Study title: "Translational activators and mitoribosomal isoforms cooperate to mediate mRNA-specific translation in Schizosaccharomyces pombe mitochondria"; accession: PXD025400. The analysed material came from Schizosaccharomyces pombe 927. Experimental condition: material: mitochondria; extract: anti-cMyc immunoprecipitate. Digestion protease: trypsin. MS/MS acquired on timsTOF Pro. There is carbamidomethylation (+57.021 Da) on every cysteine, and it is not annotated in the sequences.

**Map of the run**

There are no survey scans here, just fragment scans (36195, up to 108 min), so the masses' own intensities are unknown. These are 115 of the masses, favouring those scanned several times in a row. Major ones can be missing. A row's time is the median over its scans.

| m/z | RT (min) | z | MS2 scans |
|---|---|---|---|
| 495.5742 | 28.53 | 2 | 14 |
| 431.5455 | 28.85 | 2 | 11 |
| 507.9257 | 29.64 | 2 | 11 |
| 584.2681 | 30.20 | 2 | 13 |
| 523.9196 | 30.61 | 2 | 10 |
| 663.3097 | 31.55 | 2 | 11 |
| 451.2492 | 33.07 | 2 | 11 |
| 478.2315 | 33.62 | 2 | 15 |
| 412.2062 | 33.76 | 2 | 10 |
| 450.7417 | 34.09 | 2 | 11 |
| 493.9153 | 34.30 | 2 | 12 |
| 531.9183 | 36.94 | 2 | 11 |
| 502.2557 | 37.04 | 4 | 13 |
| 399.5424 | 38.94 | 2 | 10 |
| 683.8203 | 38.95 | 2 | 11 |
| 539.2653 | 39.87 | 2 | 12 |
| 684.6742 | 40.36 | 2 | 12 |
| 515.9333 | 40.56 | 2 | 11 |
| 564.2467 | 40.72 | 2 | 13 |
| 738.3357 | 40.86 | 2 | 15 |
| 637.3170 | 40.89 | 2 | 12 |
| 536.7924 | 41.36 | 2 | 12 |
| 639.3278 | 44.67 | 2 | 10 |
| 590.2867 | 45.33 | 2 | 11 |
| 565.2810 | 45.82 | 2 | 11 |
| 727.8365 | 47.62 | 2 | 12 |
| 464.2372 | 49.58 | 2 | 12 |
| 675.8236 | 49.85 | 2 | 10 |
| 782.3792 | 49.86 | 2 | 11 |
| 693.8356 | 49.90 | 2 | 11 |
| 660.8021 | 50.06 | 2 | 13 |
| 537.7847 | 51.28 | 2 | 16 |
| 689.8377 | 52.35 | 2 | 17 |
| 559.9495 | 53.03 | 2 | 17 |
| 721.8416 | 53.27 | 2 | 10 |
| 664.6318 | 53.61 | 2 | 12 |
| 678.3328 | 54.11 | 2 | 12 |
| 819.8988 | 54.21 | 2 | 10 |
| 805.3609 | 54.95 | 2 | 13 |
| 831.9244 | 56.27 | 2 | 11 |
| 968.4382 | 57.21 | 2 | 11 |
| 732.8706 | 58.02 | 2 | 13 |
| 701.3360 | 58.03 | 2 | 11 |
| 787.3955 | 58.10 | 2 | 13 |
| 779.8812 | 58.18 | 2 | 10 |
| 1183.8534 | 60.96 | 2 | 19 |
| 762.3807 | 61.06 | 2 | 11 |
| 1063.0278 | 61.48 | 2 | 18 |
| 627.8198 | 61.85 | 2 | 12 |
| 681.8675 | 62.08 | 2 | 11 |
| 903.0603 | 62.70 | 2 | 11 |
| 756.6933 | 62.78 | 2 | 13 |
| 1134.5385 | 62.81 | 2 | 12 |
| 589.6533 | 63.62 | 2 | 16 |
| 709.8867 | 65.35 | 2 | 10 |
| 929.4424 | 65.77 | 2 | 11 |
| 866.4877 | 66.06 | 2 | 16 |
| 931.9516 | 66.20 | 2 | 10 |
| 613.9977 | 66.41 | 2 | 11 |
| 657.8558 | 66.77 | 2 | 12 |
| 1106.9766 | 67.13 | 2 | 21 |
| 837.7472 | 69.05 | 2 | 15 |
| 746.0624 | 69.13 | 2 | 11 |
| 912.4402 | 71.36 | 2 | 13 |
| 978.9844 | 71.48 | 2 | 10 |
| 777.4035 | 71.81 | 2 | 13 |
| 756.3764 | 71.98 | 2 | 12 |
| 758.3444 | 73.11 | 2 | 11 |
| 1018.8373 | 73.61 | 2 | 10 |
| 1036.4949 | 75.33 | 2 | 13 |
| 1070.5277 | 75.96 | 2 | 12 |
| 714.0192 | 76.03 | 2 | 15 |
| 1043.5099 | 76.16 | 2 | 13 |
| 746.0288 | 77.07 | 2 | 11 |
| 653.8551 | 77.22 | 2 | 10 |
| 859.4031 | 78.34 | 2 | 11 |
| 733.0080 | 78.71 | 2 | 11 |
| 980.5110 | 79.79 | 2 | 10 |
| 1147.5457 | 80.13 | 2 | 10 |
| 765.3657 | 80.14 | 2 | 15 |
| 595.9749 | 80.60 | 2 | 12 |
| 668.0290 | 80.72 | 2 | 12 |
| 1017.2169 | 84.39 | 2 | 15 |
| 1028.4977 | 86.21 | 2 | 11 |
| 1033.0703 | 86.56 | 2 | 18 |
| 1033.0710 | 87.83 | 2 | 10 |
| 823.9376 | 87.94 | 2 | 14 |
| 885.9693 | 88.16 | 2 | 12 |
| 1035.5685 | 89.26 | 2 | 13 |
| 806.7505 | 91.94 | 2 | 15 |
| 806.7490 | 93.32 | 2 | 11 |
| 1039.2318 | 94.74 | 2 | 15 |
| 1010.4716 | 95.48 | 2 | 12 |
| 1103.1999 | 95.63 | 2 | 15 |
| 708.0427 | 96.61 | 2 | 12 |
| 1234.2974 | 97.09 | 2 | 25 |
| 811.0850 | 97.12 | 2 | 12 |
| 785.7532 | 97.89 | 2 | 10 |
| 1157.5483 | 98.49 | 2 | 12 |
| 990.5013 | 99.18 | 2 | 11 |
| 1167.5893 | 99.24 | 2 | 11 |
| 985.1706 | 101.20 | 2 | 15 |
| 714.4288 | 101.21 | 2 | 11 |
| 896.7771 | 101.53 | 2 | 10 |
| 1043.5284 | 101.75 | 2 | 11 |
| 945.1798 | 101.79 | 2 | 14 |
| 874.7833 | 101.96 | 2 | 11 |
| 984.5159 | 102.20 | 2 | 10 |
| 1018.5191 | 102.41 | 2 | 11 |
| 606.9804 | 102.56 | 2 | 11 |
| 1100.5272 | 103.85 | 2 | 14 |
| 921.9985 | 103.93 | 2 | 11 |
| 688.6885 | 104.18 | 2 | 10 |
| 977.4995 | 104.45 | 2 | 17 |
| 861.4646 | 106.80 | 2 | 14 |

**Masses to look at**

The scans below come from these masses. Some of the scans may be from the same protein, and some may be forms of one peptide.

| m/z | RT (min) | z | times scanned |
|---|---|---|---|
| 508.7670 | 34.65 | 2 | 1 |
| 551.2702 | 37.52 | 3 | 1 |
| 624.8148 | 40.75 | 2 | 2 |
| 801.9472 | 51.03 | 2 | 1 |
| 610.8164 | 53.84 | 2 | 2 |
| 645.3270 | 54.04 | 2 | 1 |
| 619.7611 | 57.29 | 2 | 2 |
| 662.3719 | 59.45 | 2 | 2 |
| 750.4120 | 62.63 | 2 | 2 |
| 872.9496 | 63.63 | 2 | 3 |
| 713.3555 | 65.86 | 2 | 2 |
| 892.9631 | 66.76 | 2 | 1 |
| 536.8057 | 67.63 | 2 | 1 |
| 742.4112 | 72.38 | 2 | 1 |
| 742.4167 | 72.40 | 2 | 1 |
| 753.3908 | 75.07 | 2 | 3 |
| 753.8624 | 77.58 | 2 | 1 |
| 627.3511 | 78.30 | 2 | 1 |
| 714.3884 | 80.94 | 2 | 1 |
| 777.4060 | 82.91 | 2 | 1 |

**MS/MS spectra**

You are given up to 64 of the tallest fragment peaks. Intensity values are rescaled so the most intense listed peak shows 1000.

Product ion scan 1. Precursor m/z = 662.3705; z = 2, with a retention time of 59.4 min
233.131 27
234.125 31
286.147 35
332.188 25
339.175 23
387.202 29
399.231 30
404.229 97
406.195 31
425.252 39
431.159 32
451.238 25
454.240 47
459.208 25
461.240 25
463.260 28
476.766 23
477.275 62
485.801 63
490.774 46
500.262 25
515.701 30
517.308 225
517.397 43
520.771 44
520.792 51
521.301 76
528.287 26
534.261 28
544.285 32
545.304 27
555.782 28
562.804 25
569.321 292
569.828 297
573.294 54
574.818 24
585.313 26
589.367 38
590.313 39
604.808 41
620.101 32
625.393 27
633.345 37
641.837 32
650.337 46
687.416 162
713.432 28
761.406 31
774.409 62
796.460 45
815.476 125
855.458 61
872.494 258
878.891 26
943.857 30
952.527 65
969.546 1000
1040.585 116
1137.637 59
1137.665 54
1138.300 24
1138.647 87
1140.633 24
Sequence: SVPAPGQGILTGAR 99%
Source protein: Fatty acid synthase subunit alpha (fas2, Q10289)
Assigned peaks:
m/z 286.147: y3-NH3
m/z 387.202: y4-NH3
m/z 399.231: y8-H2O++
m/z 404.229: y4
m/z 476.766: y10-NH3++
m/z 517.308: y5
m/z 520.792: y11++
m/z 569.321: y12++
m/z 569.828: y12++ isotope
m/z 687.416: y7
m/z 815.476: y8
m/z 872.494: y9
m/z 952.527: y10-NH3
m/z 969.546: y10
m/z 1040.585: y11
m/z 1137.637: y12

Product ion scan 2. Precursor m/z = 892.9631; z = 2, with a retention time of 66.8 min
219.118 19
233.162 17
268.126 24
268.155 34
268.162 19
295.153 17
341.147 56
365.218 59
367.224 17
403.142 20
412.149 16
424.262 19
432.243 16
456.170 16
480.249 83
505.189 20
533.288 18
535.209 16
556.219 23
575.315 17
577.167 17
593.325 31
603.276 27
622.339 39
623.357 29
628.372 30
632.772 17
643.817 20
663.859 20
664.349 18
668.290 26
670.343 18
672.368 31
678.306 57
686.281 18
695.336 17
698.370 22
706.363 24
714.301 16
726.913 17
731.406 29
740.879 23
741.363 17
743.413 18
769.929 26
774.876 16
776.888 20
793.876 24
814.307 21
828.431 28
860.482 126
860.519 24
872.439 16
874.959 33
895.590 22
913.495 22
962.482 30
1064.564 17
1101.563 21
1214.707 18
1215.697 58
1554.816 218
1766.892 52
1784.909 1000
Sequence: (ac)-STPNEPEKPGIIDAFK 99%
Source protein: Cytochrome c oxidase assembly protein cox20, mitochondrial (cox20, G2TRP9)
Assigned peaks:
m/z 341.147: PNE internal
m/z 365.218: y3
m/z 480.249: y4
m/z 575.315: y5-H2O
m/z 593.325: y5
m/z 663.859: y12-NH3++
m/z 668.290: b6
m/z 672.368: y12++
m/z 695.336: PNEPEK internal
m/z 828.431: y15++
m/z 860.482: y8
m/z 1554.816: y14
m/z 1784.909: precursor

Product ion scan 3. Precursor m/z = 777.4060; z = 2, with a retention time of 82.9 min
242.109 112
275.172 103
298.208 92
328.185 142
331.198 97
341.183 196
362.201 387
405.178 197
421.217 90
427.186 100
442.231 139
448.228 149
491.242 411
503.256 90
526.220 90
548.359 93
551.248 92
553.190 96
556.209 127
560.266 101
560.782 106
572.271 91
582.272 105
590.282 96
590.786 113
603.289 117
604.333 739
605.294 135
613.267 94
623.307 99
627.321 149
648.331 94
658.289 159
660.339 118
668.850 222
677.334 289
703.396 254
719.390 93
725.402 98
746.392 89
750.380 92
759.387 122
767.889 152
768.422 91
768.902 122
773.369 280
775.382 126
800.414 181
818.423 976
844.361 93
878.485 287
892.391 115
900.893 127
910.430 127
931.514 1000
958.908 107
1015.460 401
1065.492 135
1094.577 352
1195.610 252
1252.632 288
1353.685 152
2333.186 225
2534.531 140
Sequence: SLTGTYLDVLESGAK 99%
Source protein: Fatty acid synthase subunit alpha (fas2, Q10289)
Assigned peaks:
m/z 275.172: y3
m/z 328.185: LDV internal
m/z 341.183: b4-H2O
m/z 362.201: y4
m/z 442.231: b5-H2O
m/z 491.242: y5
m/z 604.333: y6
m/z 605.294: b6-H2O
m/z 623.307: b6
m/z 703.396: y7
m/z 768.902: precursor-NH3++
m/z 800.414: y8-H2O
m/z 818.423: y8
m/z 931.514: y9
m/z 1094.577: y10
m/z 1195.610: y11
m/z 1252.632: y12
m/z 1353.685: y13

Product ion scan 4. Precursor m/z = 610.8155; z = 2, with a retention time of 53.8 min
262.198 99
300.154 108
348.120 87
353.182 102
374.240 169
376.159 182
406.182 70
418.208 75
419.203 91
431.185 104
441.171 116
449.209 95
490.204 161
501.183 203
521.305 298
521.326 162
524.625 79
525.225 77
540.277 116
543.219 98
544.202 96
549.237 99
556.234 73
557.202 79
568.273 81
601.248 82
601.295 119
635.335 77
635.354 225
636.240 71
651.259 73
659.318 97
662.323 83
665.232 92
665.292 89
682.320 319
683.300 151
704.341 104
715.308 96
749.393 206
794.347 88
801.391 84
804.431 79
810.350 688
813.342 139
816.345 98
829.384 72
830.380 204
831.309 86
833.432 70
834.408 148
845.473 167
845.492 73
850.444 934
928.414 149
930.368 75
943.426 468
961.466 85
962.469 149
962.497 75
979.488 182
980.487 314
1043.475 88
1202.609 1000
Sequence: QLETNNFNIK 99%
Source protein: Cytochrome c oxidase assembly protein cox20, mitochondrial (cox20, G2TRP9)
Assigned peaks:
m/z 353.182: b3-H2O
m/z 374.240: y3
m/z 376.159: NNF internal
m/z 490.204: NNFN internal
m/z 521.305: y4
m/z 568.273: b5-H2O
m/z 635.354: y5
m/z 682.320: b6-H2O
m/z 683.300: b6-NH3
m/z 749.393: y6
m/z 829.384: b7-H2O
m/z 850.444: y7
m/z 943.426: b8-H2O
m/z 961.466: y8-H2O
m/z 962.469: y8-NH3
m/z 979.488: y8

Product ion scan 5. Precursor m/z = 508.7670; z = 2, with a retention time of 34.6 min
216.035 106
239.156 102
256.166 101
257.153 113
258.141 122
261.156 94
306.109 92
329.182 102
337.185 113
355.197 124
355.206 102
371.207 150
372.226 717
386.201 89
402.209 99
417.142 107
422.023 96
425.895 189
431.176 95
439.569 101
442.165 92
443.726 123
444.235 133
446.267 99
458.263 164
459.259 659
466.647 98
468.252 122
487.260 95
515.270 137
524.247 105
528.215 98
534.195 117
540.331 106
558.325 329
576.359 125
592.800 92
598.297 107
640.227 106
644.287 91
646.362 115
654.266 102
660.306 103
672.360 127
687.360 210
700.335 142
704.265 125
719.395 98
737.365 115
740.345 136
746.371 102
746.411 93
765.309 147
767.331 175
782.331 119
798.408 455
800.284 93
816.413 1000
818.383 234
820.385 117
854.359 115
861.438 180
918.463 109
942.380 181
Sequence: SIEEVSPQK 99%
Source protein: Fatty acid synthase subunit alpha (fas2, Q10289)
Assigned peaks:
m/z 258.141: y2-NH3
m/z 355.197: y3-NH3
m/z 372.226: y3
m/z 459.259: y4
m/z 558.325: y5
m/z 687.360: y6
m/z 798.408: y7-H2O
m/z 816.413: y7

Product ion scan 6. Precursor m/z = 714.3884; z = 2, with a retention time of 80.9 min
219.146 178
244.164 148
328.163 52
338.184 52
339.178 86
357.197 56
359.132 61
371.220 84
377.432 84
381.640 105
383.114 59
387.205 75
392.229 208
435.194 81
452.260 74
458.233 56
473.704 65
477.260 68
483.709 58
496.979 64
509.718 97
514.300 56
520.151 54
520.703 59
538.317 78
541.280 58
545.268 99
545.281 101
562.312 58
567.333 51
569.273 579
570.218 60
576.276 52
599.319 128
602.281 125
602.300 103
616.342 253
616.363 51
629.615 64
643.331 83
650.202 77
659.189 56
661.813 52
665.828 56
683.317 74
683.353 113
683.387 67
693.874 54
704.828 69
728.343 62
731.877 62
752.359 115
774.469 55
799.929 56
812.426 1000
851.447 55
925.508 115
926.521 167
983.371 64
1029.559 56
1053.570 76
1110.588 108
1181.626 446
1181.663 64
Sequence: FVAGQIPLGWDPK 99%
Source protein: Fatty acid synthase subunit alpha (fas2, Q10289)
Assigned peaks:
m/z 219.146: a2
m/z 244.164: y2
m/z 359.132: GWD internal
m/z 545.268: y4
m/z 599.319: b6-NH3
m/z 616.342: b6
m/z 812.426: y7
m/z 925.508: y8
m/z 1053.570: y9
m/z 1110.588: y10
m/z 1181.626: y11

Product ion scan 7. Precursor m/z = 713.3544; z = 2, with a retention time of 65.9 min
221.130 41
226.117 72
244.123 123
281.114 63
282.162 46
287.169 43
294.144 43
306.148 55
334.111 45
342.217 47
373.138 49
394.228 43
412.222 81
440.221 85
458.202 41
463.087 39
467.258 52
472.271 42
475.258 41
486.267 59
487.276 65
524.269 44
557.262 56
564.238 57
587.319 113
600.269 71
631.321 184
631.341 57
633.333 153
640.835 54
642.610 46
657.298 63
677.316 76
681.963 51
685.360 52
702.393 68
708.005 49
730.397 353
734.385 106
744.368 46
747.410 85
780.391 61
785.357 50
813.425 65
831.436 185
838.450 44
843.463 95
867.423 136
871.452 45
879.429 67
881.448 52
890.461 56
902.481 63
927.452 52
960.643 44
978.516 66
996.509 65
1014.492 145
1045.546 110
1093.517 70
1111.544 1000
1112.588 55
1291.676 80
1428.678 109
Sequence: GSVAPFSGNKVTFD 90%
Source protein: Protein gar2 (gar2, P41891)
Assigned peaks:
m/z 226.117: b3-H2O
m/z 281.114: y2
m/z 342.217: NKV internal
m/z 412.222: b5
m/z 631.321: PFSGNK internal
m/z 780.391: y7
m/z 867.423: y8
m/z 1014.492: y9
m/z 1111.544: y10

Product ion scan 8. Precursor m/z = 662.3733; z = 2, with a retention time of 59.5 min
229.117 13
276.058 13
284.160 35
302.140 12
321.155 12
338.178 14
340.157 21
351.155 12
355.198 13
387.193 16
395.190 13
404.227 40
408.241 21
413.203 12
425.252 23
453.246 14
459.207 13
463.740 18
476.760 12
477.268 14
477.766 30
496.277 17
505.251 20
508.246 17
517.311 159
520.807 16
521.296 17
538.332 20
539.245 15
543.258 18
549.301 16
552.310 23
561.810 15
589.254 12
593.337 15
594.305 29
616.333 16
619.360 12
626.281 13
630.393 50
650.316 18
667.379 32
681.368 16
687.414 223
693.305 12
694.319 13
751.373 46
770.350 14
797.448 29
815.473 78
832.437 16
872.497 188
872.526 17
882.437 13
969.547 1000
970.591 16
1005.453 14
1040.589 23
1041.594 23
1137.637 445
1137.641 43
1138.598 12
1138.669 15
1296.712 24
The same precursor as scan 1 and at about the same time. Shared peaks include that scan's y4, y5, y7, y8, y9, y10, y11 and y12.
Sequence: SVPAPGQGILTGAR 99%
Source protein: Fatty acid synthase subunit alpha (fas2, Q10289)
Assigned peaks:
m/z 284.160: b3
m/z 355.198: b4
m/z 387.193: y4-NH3
m/z 404.227: y4
m/z 408.241: y8++
m/z 453.246: PGQGI internal
m/z 476.760: y10-NH3++
m/z 517.311: y5
m/z 630.393: y6
m/z 687.414: y7
m/z 815.473: y8
m/z 872.497: y9
m/z 969.547: y10
m/z 1040.589: y11
m/z 1041.594: y11 isotope
m/z 1137.637: y12

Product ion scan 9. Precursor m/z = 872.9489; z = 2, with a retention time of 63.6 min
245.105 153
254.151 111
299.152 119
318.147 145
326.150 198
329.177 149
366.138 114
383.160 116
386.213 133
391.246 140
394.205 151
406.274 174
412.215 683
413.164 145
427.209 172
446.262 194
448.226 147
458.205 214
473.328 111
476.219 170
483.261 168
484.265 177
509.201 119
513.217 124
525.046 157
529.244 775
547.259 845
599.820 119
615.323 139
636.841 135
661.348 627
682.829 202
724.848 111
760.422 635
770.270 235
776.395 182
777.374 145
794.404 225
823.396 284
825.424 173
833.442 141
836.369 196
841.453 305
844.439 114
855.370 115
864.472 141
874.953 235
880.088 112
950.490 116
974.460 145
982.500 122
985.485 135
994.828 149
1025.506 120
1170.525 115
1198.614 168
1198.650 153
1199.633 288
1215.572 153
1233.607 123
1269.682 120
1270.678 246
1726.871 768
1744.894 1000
Sequence: GTGLM(ox)APNNIVSQGIEK 90%
Source protein: Fatty acid synthase subunit alpha (fas2, Q10289)
Assigned peaks:
m/z 318.147: GLM(ox) internal
m/z 329.177: b4
m/z 446.262: y4
m/z 448.226: a5
m/z 458.205: b5-H2O
m/z 476.219: b5
m/z 483.261: b6-CH4SO
m/z 529.244: b6-H2O
m/z 547.259: b6
m/z 599.820: y11++
m/z 661.348: y6
m/z 760.422: y7
m/z 844.439: y16++
m/z 855.370: b9-NH3
m/z 985.485: b10
m/z 1198.650: y11
m/z 1269.682: y12
m/z 1744.894: precursor

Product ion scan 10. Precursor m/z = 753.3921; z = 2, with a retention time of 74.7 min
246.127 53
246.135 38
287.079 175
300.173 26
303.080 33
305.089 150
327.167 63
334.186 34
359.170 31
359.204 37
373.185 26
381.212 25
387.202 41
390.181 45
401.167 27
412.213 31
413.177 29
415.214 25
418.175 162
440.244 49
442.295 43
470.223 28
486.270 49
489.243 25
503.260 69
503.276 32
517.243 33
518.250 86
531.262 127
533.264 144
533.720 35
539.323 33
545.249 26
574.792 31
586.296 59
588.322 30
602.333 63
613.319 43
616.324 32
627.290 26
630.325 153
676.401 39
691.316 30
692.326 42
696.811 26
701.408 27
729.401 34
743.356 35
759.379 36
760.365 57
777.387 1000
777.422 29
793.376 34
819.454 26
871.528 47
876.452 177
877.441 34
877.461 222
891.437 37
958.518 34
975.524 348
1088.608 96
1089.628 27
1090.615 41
Sequence: GSCLIVVPFNQGSK 90%
Source protein: Fatty acid synthase subunit alpha (fas2, Q10289)
Assigned peaks:
m/z 287.079: b3-H2O
m/z 305.089: b3
m/z 359.170: PFN internal
m/z 387.202: CLI internal
m/z 390.181: a4
m/z 418.175: b4
m/z 486.270: CLIV internal
m/z 503.260: a5
m/z 531.262: b5
m/z 533.264: y5
m/z 602.333: a6
m/z 630.325: b6
m/z 729.401: b7
m/z 759.379: y7-H2O
m/z 760.365: y7-NH3
m/z 777.387: y7
m/z 876.452: y8
m/z 958.518: y9-NH3
m/z 975.524: y9
m/z 1088.608: y10

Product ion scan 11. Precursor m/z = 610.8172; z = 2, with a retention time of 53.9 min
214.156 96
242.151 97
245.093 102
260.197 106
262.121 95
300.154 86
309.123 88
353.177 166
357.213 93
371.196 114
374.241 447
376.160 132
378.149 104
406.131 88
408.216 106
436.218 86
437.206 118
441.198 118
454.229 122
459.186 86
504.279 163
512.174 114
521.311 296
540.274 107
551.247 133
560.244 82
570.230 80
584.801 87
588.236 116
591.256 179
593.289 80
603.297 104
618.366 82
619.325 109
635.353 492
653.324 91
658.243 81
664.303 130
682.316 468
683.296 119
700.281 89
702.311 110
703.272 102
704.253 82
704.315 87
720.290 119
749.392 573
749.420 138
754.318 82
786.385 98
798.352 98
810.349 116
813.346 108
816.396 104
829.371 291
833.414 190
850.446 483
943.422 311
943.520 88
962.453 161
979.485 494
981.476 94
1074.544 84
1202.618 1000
Same precursor as scan 4 and at about the same time. The peaks in common include that scan's y3, y4, y5, y6, y7 and y8.
Sequence: QLETNNFNIK 99%
Source protein: Cytochrome c oxidase assembly protein cox20, mitochondrial (cox20, G2TRP9)
Assigned peaks:
m/z 214.156: a2
m/z 242.151: b2
m/z 260.197: y2
m/z 262.121: NF internal
m/z 353.177: b3-H2O
m/z 357.213: y3-NH3
m/z 371.196: b3
m/z 374.241: y3
m/z 376.160: NNF internal
m/z 454.229: b4-H2O
m/z 459.186: ETNN internal
m/z 504.279: y4-NH3
m/z 521.311: y4
m/z 635.353: y5
m/z 682.316: b6-H2O
m/z 683.296: b6-NH3
m/z 749.392: y6
m/z 833.414: y7-NH3
m/z 850.446: y7
m/z 943.422: b8-H2O
m/z 962.453: y8-NH3
m/z 979.485: y8
m/z 1074.544: y9-H2O

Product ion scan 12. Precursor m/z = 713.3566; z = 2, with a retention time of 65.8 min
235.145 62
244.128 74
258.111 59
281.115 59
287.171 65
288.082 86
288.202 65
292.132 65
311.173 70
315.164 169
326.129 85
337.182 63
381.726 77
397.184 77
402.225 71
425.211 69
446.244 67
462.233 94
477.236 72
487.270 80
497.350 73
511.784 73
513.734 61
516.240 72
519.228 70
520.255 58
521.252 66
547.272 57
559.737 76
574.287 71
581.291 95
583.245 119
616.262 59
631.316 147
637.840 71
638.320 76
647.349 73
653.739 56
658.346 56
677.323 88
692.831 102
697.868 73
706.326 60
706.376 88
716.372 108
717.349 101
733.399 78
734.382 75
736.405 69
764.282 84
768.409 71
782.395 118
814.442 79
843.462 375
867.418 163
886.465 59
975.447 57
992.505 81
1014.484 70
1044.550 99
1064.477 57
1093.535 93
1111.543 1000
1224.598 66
The same precursor as scan 7 and at about the same time. The peaks in common include scan 7's y2, y8, y9 and y10.
Sequence: GSVAPFSGNKVTFD 90%
Source protein: Protein gar2 (gar2, P41891)
Assigned peaks:
m/z 244.128: b3
m/z 281.115: y2
m/z 287.171: a4
m/z 315.164: b4
m/z 425.211: y8-H2O++
m/z 547.272: y10-H2O++
m/z 631.316: PFSGNK internal
m/z 637.840: b13-H2O++
m/z 638.320: b13-NH3++
m/z 867.418: y8
m/z 1014.484: y9
m/z 1044.550: b11
m/z 1093.535: y10-H2O
m/z 1111.543: y10

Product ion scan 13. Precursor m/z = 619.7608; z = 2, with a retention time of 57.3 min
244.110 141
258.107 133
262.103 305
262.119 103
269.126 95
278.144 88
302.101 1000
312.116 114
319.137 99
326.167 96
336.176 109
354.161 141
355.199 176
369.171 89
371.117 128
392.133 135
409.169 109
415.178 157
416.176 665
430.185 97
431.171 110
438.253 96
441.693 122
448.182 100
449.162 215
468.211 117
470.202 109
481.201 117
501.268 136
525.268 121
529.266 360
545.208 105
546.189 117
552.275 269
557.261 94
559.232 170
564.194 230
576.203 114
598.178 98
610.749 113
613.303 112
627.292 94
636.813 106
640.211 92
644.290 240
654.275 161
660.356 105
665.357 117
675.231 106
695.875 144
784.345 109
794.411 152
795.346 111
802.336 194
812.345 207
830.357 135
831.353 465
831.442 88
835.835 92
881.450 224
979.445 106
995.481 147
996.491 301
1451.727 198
Sequence: SAQEIDEGFNE 99%
Source protein: Cytochrome c oxidase assembly protein cox20, mitochondrial (cox20, G2TRP9)
Assigned peaks:
m/z 262.103: y2
m/z 269.126: b3-H2O
m/z 302.101: DEG internal
m/z 409.169: y3
m/z 416.176: b4
m/z 448.182: y4-H2O
m/z 449.162: y4-NH3
m/z 501.268: a5
m/z 529.266: b5
m/z 610.749: precursor-H2O++
m/z 644.290: b6
m/z 812.345: b8-H2O
m/z 830.357: b8

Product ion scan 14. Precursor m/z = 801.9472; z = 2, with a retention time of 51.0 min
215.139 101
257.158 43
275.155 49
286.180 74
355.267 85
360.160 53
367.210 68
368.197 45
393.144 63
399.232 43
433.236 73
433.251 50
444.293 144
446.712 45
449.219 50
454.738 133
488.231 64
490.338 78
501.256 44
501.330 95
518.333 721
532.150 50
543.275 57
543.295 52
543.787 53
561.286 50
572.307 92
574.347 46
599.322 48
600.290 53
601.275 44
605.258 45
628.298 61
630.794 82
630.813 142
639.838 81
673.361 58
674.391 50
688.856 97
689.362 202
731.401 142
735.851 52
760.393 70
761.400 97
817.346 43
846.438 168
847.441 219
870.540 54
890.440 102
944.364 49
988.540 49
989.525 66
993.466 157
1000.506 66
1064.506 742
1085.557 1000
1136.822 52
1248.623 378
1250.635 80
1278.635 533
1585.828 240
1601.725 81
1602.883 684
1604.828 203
Sequence: LIKYPVESTNPSVR 90%
Source protein: Large ribosomal subunit protein mL43 (mrpl51, Q9UUC8)
Assigned peaks:
m/z 257.158: y2-NH3
m/z 355.267: b3
m/z 490.338: a4
m/z 518.333: b4
m/z 543.275: y10++
m/z 572.307: y5
m/z 673.361: y6
m/z 688.856: y12++
m/z 760.393: y7
m/z 1085.557: y10
m/z 1248.623: y11
m/z 1602.883: precursor

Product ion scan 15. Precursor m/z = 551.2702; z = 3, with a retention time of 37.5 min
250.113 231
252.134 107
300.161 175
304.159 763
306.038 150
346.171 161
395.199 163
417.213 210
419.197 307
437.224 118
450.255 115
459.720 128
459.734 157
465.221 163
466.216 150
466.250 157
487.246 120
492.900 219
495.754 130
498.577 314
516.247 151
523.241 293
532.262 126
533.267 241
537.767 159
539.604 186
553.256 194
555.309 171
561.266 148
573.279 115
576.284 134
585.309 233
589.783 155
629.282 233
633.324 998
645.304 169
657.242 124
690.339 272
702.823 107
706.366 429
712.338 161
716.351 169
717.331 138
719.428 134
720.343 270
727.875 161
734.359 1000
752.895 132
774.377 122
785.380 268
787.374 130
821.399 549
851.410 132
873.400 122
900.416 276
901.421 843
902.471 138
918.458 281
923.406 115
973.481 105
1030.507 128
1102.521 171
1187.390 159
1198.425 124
Sequence: NVNHPTAPSTTIDER 99%
Source protein: Fatty acid synthase subunit alpha (fas2, Q10289)
Assigned peaks:
m/z 300.161: a3
m/z 304.159: y2
m/z 419.197: y3
m/z 437.224: a4
m/z 459.720: b9++
m/z 459.734: y8++
m/z 465.221: b4
m/z 532.262: y4
m/z 633.324: y5
m/z 645.304: b6-H2O
m/z 706.366: a7
m/z 716.351: b7-H2O
m/z 717.331: b7-NH3
m/z 734.359: b7
m/z 821.399: y7
m/z 900.416: b9-H2O
m/z 901.421: b9-NH3
m/z 918.458: b9
m/z 1102.521: b11-H2O

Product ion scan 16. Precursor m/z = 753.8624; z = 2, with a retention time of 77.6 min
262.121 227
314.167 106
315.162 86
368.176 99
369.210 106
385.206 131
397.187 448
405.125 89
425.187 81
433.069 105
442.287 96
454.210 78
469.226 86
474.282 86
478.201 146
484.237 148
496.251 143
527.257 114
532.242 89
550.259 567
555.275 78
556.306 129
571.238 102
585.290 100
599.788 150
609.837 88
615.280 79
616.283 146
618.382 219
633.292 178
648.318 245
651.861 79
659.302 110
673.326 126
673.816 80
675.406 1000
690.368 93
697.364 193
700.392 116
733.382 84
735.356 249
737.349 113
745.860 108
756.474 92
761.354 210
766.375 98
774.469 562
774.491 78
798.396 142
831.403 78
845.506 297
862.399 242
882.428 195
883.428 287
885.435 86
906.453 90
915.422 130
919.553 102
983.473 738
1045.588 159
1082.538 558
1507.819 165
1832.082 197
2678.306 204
Sequence: GFGYVTFSDIDSAK 90%
Source protein: Protein gar2 (gar2, P41891)
Assigned peaks:
m/z 262.121: b3
m/z 368.176: y7++
m/z 397.187: a4
m/z 425.187: b4
m/z 648.318: y6
m/z 735.356: y7
m/z 882.428: y8
m/z 983.473: y9
m/z 1082.538: y10

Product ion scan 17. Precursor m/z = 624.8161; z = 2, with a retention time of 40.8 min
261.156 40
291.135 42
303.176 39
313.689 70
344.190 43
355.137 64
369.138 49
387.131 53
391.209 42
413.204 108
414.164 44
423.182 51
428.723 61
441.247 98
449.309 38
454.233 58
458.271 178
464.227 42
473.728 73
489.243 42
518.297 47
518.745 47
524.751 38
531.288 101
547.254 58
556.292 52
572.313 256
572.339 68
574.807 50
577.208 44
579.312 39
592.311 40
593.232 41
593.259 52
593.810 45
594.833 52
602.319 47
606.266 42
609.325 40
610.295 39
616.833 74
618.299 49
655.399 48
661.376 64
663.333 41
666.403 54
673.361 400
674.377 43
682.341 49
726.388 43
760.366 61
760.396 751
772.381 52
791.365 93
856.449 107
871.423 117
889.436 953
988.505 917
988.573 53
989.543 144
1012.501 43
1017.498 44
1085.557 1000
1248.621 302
Relative to scan 14, this peptide measures about 354.26 Da lighter. Recurring here: scan 14's y5, y6, y7 and y10.
Sequence: YPVESTNPSVR 99%
Source protein: Large ribosomal subunit protein mL43 (mrpl51, Q9UUC8)
Assigned peaks:
m/z 344.190: y3-NH3
m/z 413.204: PVES internal
m/z 441.247: y4-NH3
m/z 458.271: y4
m/z 572.313: y5
m/z 673.361: y6
m/z 760.396: y7
m/z 871.423: y8-H2O
m/z 889.436: y8
m/z 988.505: y9
m/z 1085.557: y10
m/z 1248.621: precursor

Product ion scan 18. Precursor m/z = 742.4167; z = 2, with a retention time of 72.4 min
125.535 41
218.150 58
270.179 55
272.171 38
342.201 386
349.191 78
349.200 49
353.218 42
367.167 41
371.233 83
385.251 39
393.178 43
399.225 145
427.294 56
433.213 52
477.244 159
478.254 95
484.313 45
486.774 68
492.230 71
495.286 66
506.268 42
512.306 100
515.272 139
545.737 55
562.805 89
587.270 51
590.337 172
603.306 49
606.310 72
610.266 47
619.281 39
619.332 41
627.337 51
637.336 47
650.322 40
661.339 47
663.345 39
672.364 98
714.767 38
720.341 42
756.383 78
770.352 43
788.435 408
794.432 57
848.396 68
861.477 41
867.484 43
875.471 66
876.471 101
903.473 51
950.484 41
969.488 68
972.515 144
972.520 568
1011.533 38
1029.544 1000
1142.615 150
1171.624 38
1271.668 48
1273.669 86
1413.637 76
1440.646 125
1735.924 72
Sequence: IVEIGPSPTLAGMAK 99%
Source protein: Fatty acid synthase subunit alpha (fas2, Q10289)
Assigned peaks:
m/z 218.150: y2
m/z 342.201: b3
m/z 349.191: y3
m/z 399.225: VEIG internal
m/z 477.244: y5
m/z 478.254: y10-NH3++
m/z 484.313: a5
m/z 506.268: y11-H2O++
m/z 512.306: b5
m/z 515.272: y11++
m/z 562.805: y12-H2O++
m/z 590.337: y6
m/z 627.337: y13-H2O++
m/z 788.435: y8
m/z 875.471: y9
m/z 876.471: b9-H2O
m/z 972.520: y10
m/z 1011.533: y11-H2O
m/z 1029.544: y11
m/z 1142.615: y12
m/z 1271.668: y13

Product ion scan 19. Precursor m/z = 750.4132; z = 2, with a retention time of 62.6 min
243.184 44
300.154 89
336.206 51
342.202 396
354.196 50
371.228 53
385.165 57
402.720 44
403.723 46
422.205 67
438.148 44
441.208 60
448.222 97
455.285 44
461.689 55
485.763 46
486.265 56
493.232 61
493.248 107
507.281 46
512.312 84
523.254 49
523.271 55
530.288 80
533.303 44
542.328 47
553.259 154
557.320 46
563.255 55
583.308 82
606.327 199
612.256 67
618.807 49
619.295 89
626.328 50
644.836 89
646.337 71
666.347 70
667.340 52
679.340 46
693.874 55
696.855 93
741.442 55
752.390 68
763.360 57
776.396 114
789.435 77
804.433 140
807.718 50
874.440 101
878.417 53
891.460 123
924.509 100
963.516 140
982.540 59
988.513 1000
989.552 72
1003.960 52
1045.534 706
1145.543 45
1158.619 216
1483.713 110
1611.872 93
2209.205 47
Relative to scan 18, this peptide measures about 15.99 Da heavier. The peaks in common include scan 18's b3 and b5. Moved by the same mass: that scan's y5 to 493.248, y6 to 606.327, y8 to 804.433, y9 to 891.460, y10 to 988.513.
Sequence: IVEIGPSPTLAGM(ox)AK 99%
Source protein: Fatty acid synthase subunit alpha (fas2, Q10289)
Assigned peaks:
m/z 300.154: EIG internal
m/z 342.202: b3
m/z 354.196: y7++
m/z 402.720: y8++
m/z 422.205: y4
m/z 455.285: b4
m/z 485.763: y10-H2O++
m/z 486.265: y10-H2O++ isotope
m/z 493.248: y5
m/z 512.312: b5
m/z 523.271: y11++
m/z 542.328: y6-CH4SO
m/z 606.327: y6
m/z 693.874: y14++
m/z 804.433: y8
m/z 874.440: y9-NH3
m/z 891.460: y9
m/z 924.509: y10-CH4SO
m/z 988.513: y10
m/z 989.552: b10-H2O
m/z 1045.534: y11
m/z 1158.619: y12

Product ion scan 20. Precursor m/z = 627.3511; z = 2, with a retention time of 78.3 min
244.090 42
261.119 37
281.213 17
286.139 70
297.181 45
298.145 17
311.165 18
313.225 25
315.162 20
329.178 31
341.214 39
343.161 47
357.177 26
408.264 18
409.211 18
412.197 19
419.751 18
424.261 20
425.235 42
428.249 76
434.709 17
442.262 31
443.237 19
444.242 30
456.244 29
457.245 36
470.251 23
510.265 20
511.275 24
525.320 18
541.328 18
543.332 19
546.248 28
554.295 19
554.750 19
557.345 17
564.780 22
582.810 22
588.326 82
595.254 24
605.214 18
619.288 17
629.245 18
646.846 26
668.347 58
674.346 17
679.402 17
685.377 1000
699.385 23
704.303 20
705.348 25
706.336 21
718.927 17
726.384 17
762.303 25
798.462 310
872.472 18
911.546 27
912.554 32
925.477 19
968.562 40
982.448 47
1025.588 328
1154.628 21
Sequence: VEGGLLPQWVR 99%
Source protein: Putative xanthine/uracil permease C887.17 (SPBC887.17, O94300)
Assigned peaks:
m/z 286.139: b3
m/z 343.161: b4
m/z 357.177: EGGL internal
m/z 412.197: PQW internal
m/z 428.249: a5
m/z 443.237: y3-NH3
m/z 456.244: b5
m/z 588.326: y4
m/z 668.347: y5-NH3
m/z 685.377: y5
m/z 798.462: y6
m/z 911.546: y7
m/z 968.562: y8
m/z 1025.588: y9
m/z 1154.628: y10

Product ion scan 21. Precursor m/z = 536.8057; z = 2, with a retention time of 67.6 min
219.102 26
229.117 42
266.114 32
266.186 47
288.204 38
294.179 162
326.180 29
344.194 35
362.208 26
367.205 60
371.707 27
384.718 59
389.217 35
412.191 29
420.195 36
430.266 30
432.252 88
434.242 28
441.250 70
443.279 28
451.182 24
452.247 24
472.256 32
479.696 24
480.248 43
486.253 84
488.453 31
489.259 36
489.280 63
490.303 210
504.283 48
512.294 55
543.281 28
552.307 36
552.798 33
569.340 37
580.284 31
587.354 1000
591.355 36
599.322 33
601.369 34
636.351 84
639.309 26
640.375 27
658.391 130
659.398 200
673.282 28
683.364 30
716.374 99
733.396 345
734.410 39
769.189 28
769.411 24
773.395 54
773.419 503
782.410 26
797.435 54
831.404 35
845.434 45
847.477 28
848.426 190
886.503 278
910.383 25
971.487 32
Sequence: SVIDAPPVFK 99%
Source protein: Fatty acid synthase subunit alpha (fas2, Q10289)
Assigned peaks:
m/z 229.117: ID internal
m/z 294.179: y2
m/z 344.194: PVF internal
m/z 441.250: PPVF internal
m/z 486.253: b5
m/z 490.303: y4
m/z 587.354: y5
m/z 658.391: y6
m/z 773.419: y7
m/z 886.503: y8

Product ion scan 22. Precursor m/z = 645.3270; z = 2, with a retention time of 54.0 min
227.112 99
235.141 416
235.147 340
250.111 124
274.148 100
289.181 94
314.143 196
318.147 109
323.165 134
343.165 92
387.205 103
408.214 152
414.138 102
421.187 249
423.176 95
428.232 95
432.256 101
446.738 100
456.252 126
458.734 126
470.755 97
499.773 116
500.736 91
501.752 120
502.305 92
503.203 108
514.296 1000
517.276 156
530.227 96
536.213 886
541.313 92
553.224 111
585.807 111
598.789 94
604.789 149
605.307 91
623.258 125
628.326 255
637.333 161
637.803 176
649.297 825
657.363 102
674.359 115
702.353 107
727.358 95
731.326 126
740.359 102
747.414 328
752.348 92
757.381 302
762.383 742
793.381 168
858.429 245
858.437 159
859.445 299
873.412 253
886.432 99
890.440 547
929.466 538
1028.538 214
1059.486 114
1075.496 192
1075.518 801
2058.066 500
Sequence: TLGQQLIDNCK 99%
Source protein: Fatty acid synthase subunit alpha (fas2, Q10289)
Assigned peaks:
m/z 314.143: GQQ internal
m/z 421.187: y3
m/z 536.213: y4
m/z 585.807: y10-H2O++
m/z 649.297: y5
m/z 762.383: y6
m/z 873.412: y7-NH3
m/z 890.440: y7
m/z 1075.518: y9

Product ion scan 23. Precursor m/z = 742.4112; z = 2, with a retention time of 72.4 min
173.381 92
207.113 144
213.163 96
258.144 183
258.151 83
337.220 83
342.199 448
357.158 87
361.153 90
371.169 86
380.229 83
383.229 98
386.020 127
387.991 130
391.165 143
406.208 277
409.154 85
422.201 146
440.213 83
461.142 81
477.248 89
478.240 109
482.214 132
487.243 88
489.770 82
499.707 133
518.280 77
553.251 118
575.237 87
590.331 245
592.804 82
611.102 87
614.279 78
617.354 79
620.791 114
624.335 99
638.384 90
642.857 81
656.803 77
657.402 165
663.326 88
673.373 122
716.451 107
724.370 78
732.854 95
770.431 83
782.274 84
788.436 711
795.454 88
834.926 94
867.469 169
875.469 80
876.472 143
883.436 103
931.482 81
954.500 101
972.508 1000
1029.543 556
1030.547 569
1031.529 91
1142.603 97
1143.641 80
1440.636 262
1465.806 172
The same precursor as scan 18 and at about the same time. Recurring here: scan 18's b3, y5, y6, y8, y9, y10, y11 and y12.
Sequence: IVEIGPSPTLAGMAK 99%
Source protein: Fatty acid synthase subunit alpha (fas2, Q10289)
Assigned peaks:
m/z 213.163: b2
m/z 342.199: b3
m/z 383.229: PTLA internal
m/z 406.208: y4
m/z 477.248: y5
m/z 590.331: y6
m/z 673.373: y7-H2O
m/z 770.431: y8-H2O
m/z 788.436: y8
m/z 875.469: y9
m/z 876.472: b9-H2O
m/z 954.500: y10-H2O
m/z 972.508: y10
m/z 1029.543: y11
m/z 1030.547: y11 isotope
m/z 1142.603: y12

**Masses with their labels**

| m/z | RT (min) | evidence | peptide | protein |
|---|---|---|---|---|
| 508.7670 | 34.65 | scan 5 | SIEEVSPQK | fas2 |
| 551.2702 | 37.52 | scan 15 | NVNHPTAPSTTIDER | fas2 |
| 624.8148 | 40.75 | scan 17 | YPVESTNPSVR | mrpl51 |
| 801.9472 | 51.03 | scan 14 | LIKYPVESTNPSVR | mrpl51 |
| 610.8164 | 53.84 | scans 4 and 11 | QLETNNFNIK | cox20 |
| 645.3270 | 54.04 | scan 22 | TLGQQLIDNCK | fas2 |
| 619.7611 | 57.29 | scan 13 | SAQEIDEGFNE | cox20 |
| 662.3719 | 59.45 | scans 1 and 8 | SVPAPGQGILTGAR | fas2 |
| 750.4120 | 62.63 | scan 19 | IVEIGPSPTLAGM(ox)AK | fas2 |
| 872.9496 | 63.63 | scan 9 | GTGLM(ox)APNNIVSQGIEK | fas2 |
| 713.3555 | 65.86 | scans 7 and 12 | GSVAPFSGNKVTFD | gar2 |
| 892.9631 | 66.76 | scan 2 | (ac)-STPNEPEKPGIIDAFK | cox20 |
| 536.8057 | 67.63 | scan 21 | SVIDAPPVFK | fas2 |
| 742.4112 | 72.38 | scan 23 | IVEIGPSPTLAGMAK | fas2 |
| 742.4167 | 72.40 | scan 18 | IVEIGPSPTLAGMAK | fas2 |
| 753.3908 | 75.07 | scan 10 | GSCLIVVPFNQGSK | fas2 |
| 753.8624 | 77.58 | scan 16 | GFGYVTFSDIDSAK | gar2 |
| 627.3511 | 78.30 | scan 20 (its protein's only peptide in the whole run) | VEGGLLPQWVR | SPBC887.17 (rests on one peptide) |
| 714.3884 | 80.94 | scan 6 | FVAGQIPLGWDPK | fas2 |
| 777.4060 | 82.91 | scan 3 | SLTGTYLDVLESGAK | fas2 |

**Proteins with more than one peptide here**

- Scans 1, 3, 5, 6, 8, 9, 10, 15, 18, 19, 21, 22 and 23: 10 peptides of Fatty acid synthase subunit alpha (fas2, Q10289). These scans cover residues 45-59, 162-170, 467-502, 614-628, 689-702, 832-848, 1141-1153 and 1374-1387 of its 1842 residues.
- Scans 2, 4, 11 and 13: 3 peptides of Cytochrome c oxidase assembly protein cox20, mitochondrial (cox20, G2TRP9). These scans cover residues 2-17, 85-94 and 110-120 of its 120 residues.
- Scans 7, 12 and 16: 2 peptides of Protein gar2 (gar2, P41891). These scans cover residues 408-421 and 487-500 of its 500 residues.
- Scans 14 and 17: 2 peptides of Large ribosomal subunit protein mL43 (mrpl51, Q9UUC8). These scans cover residues 111-124 of its 145 residues.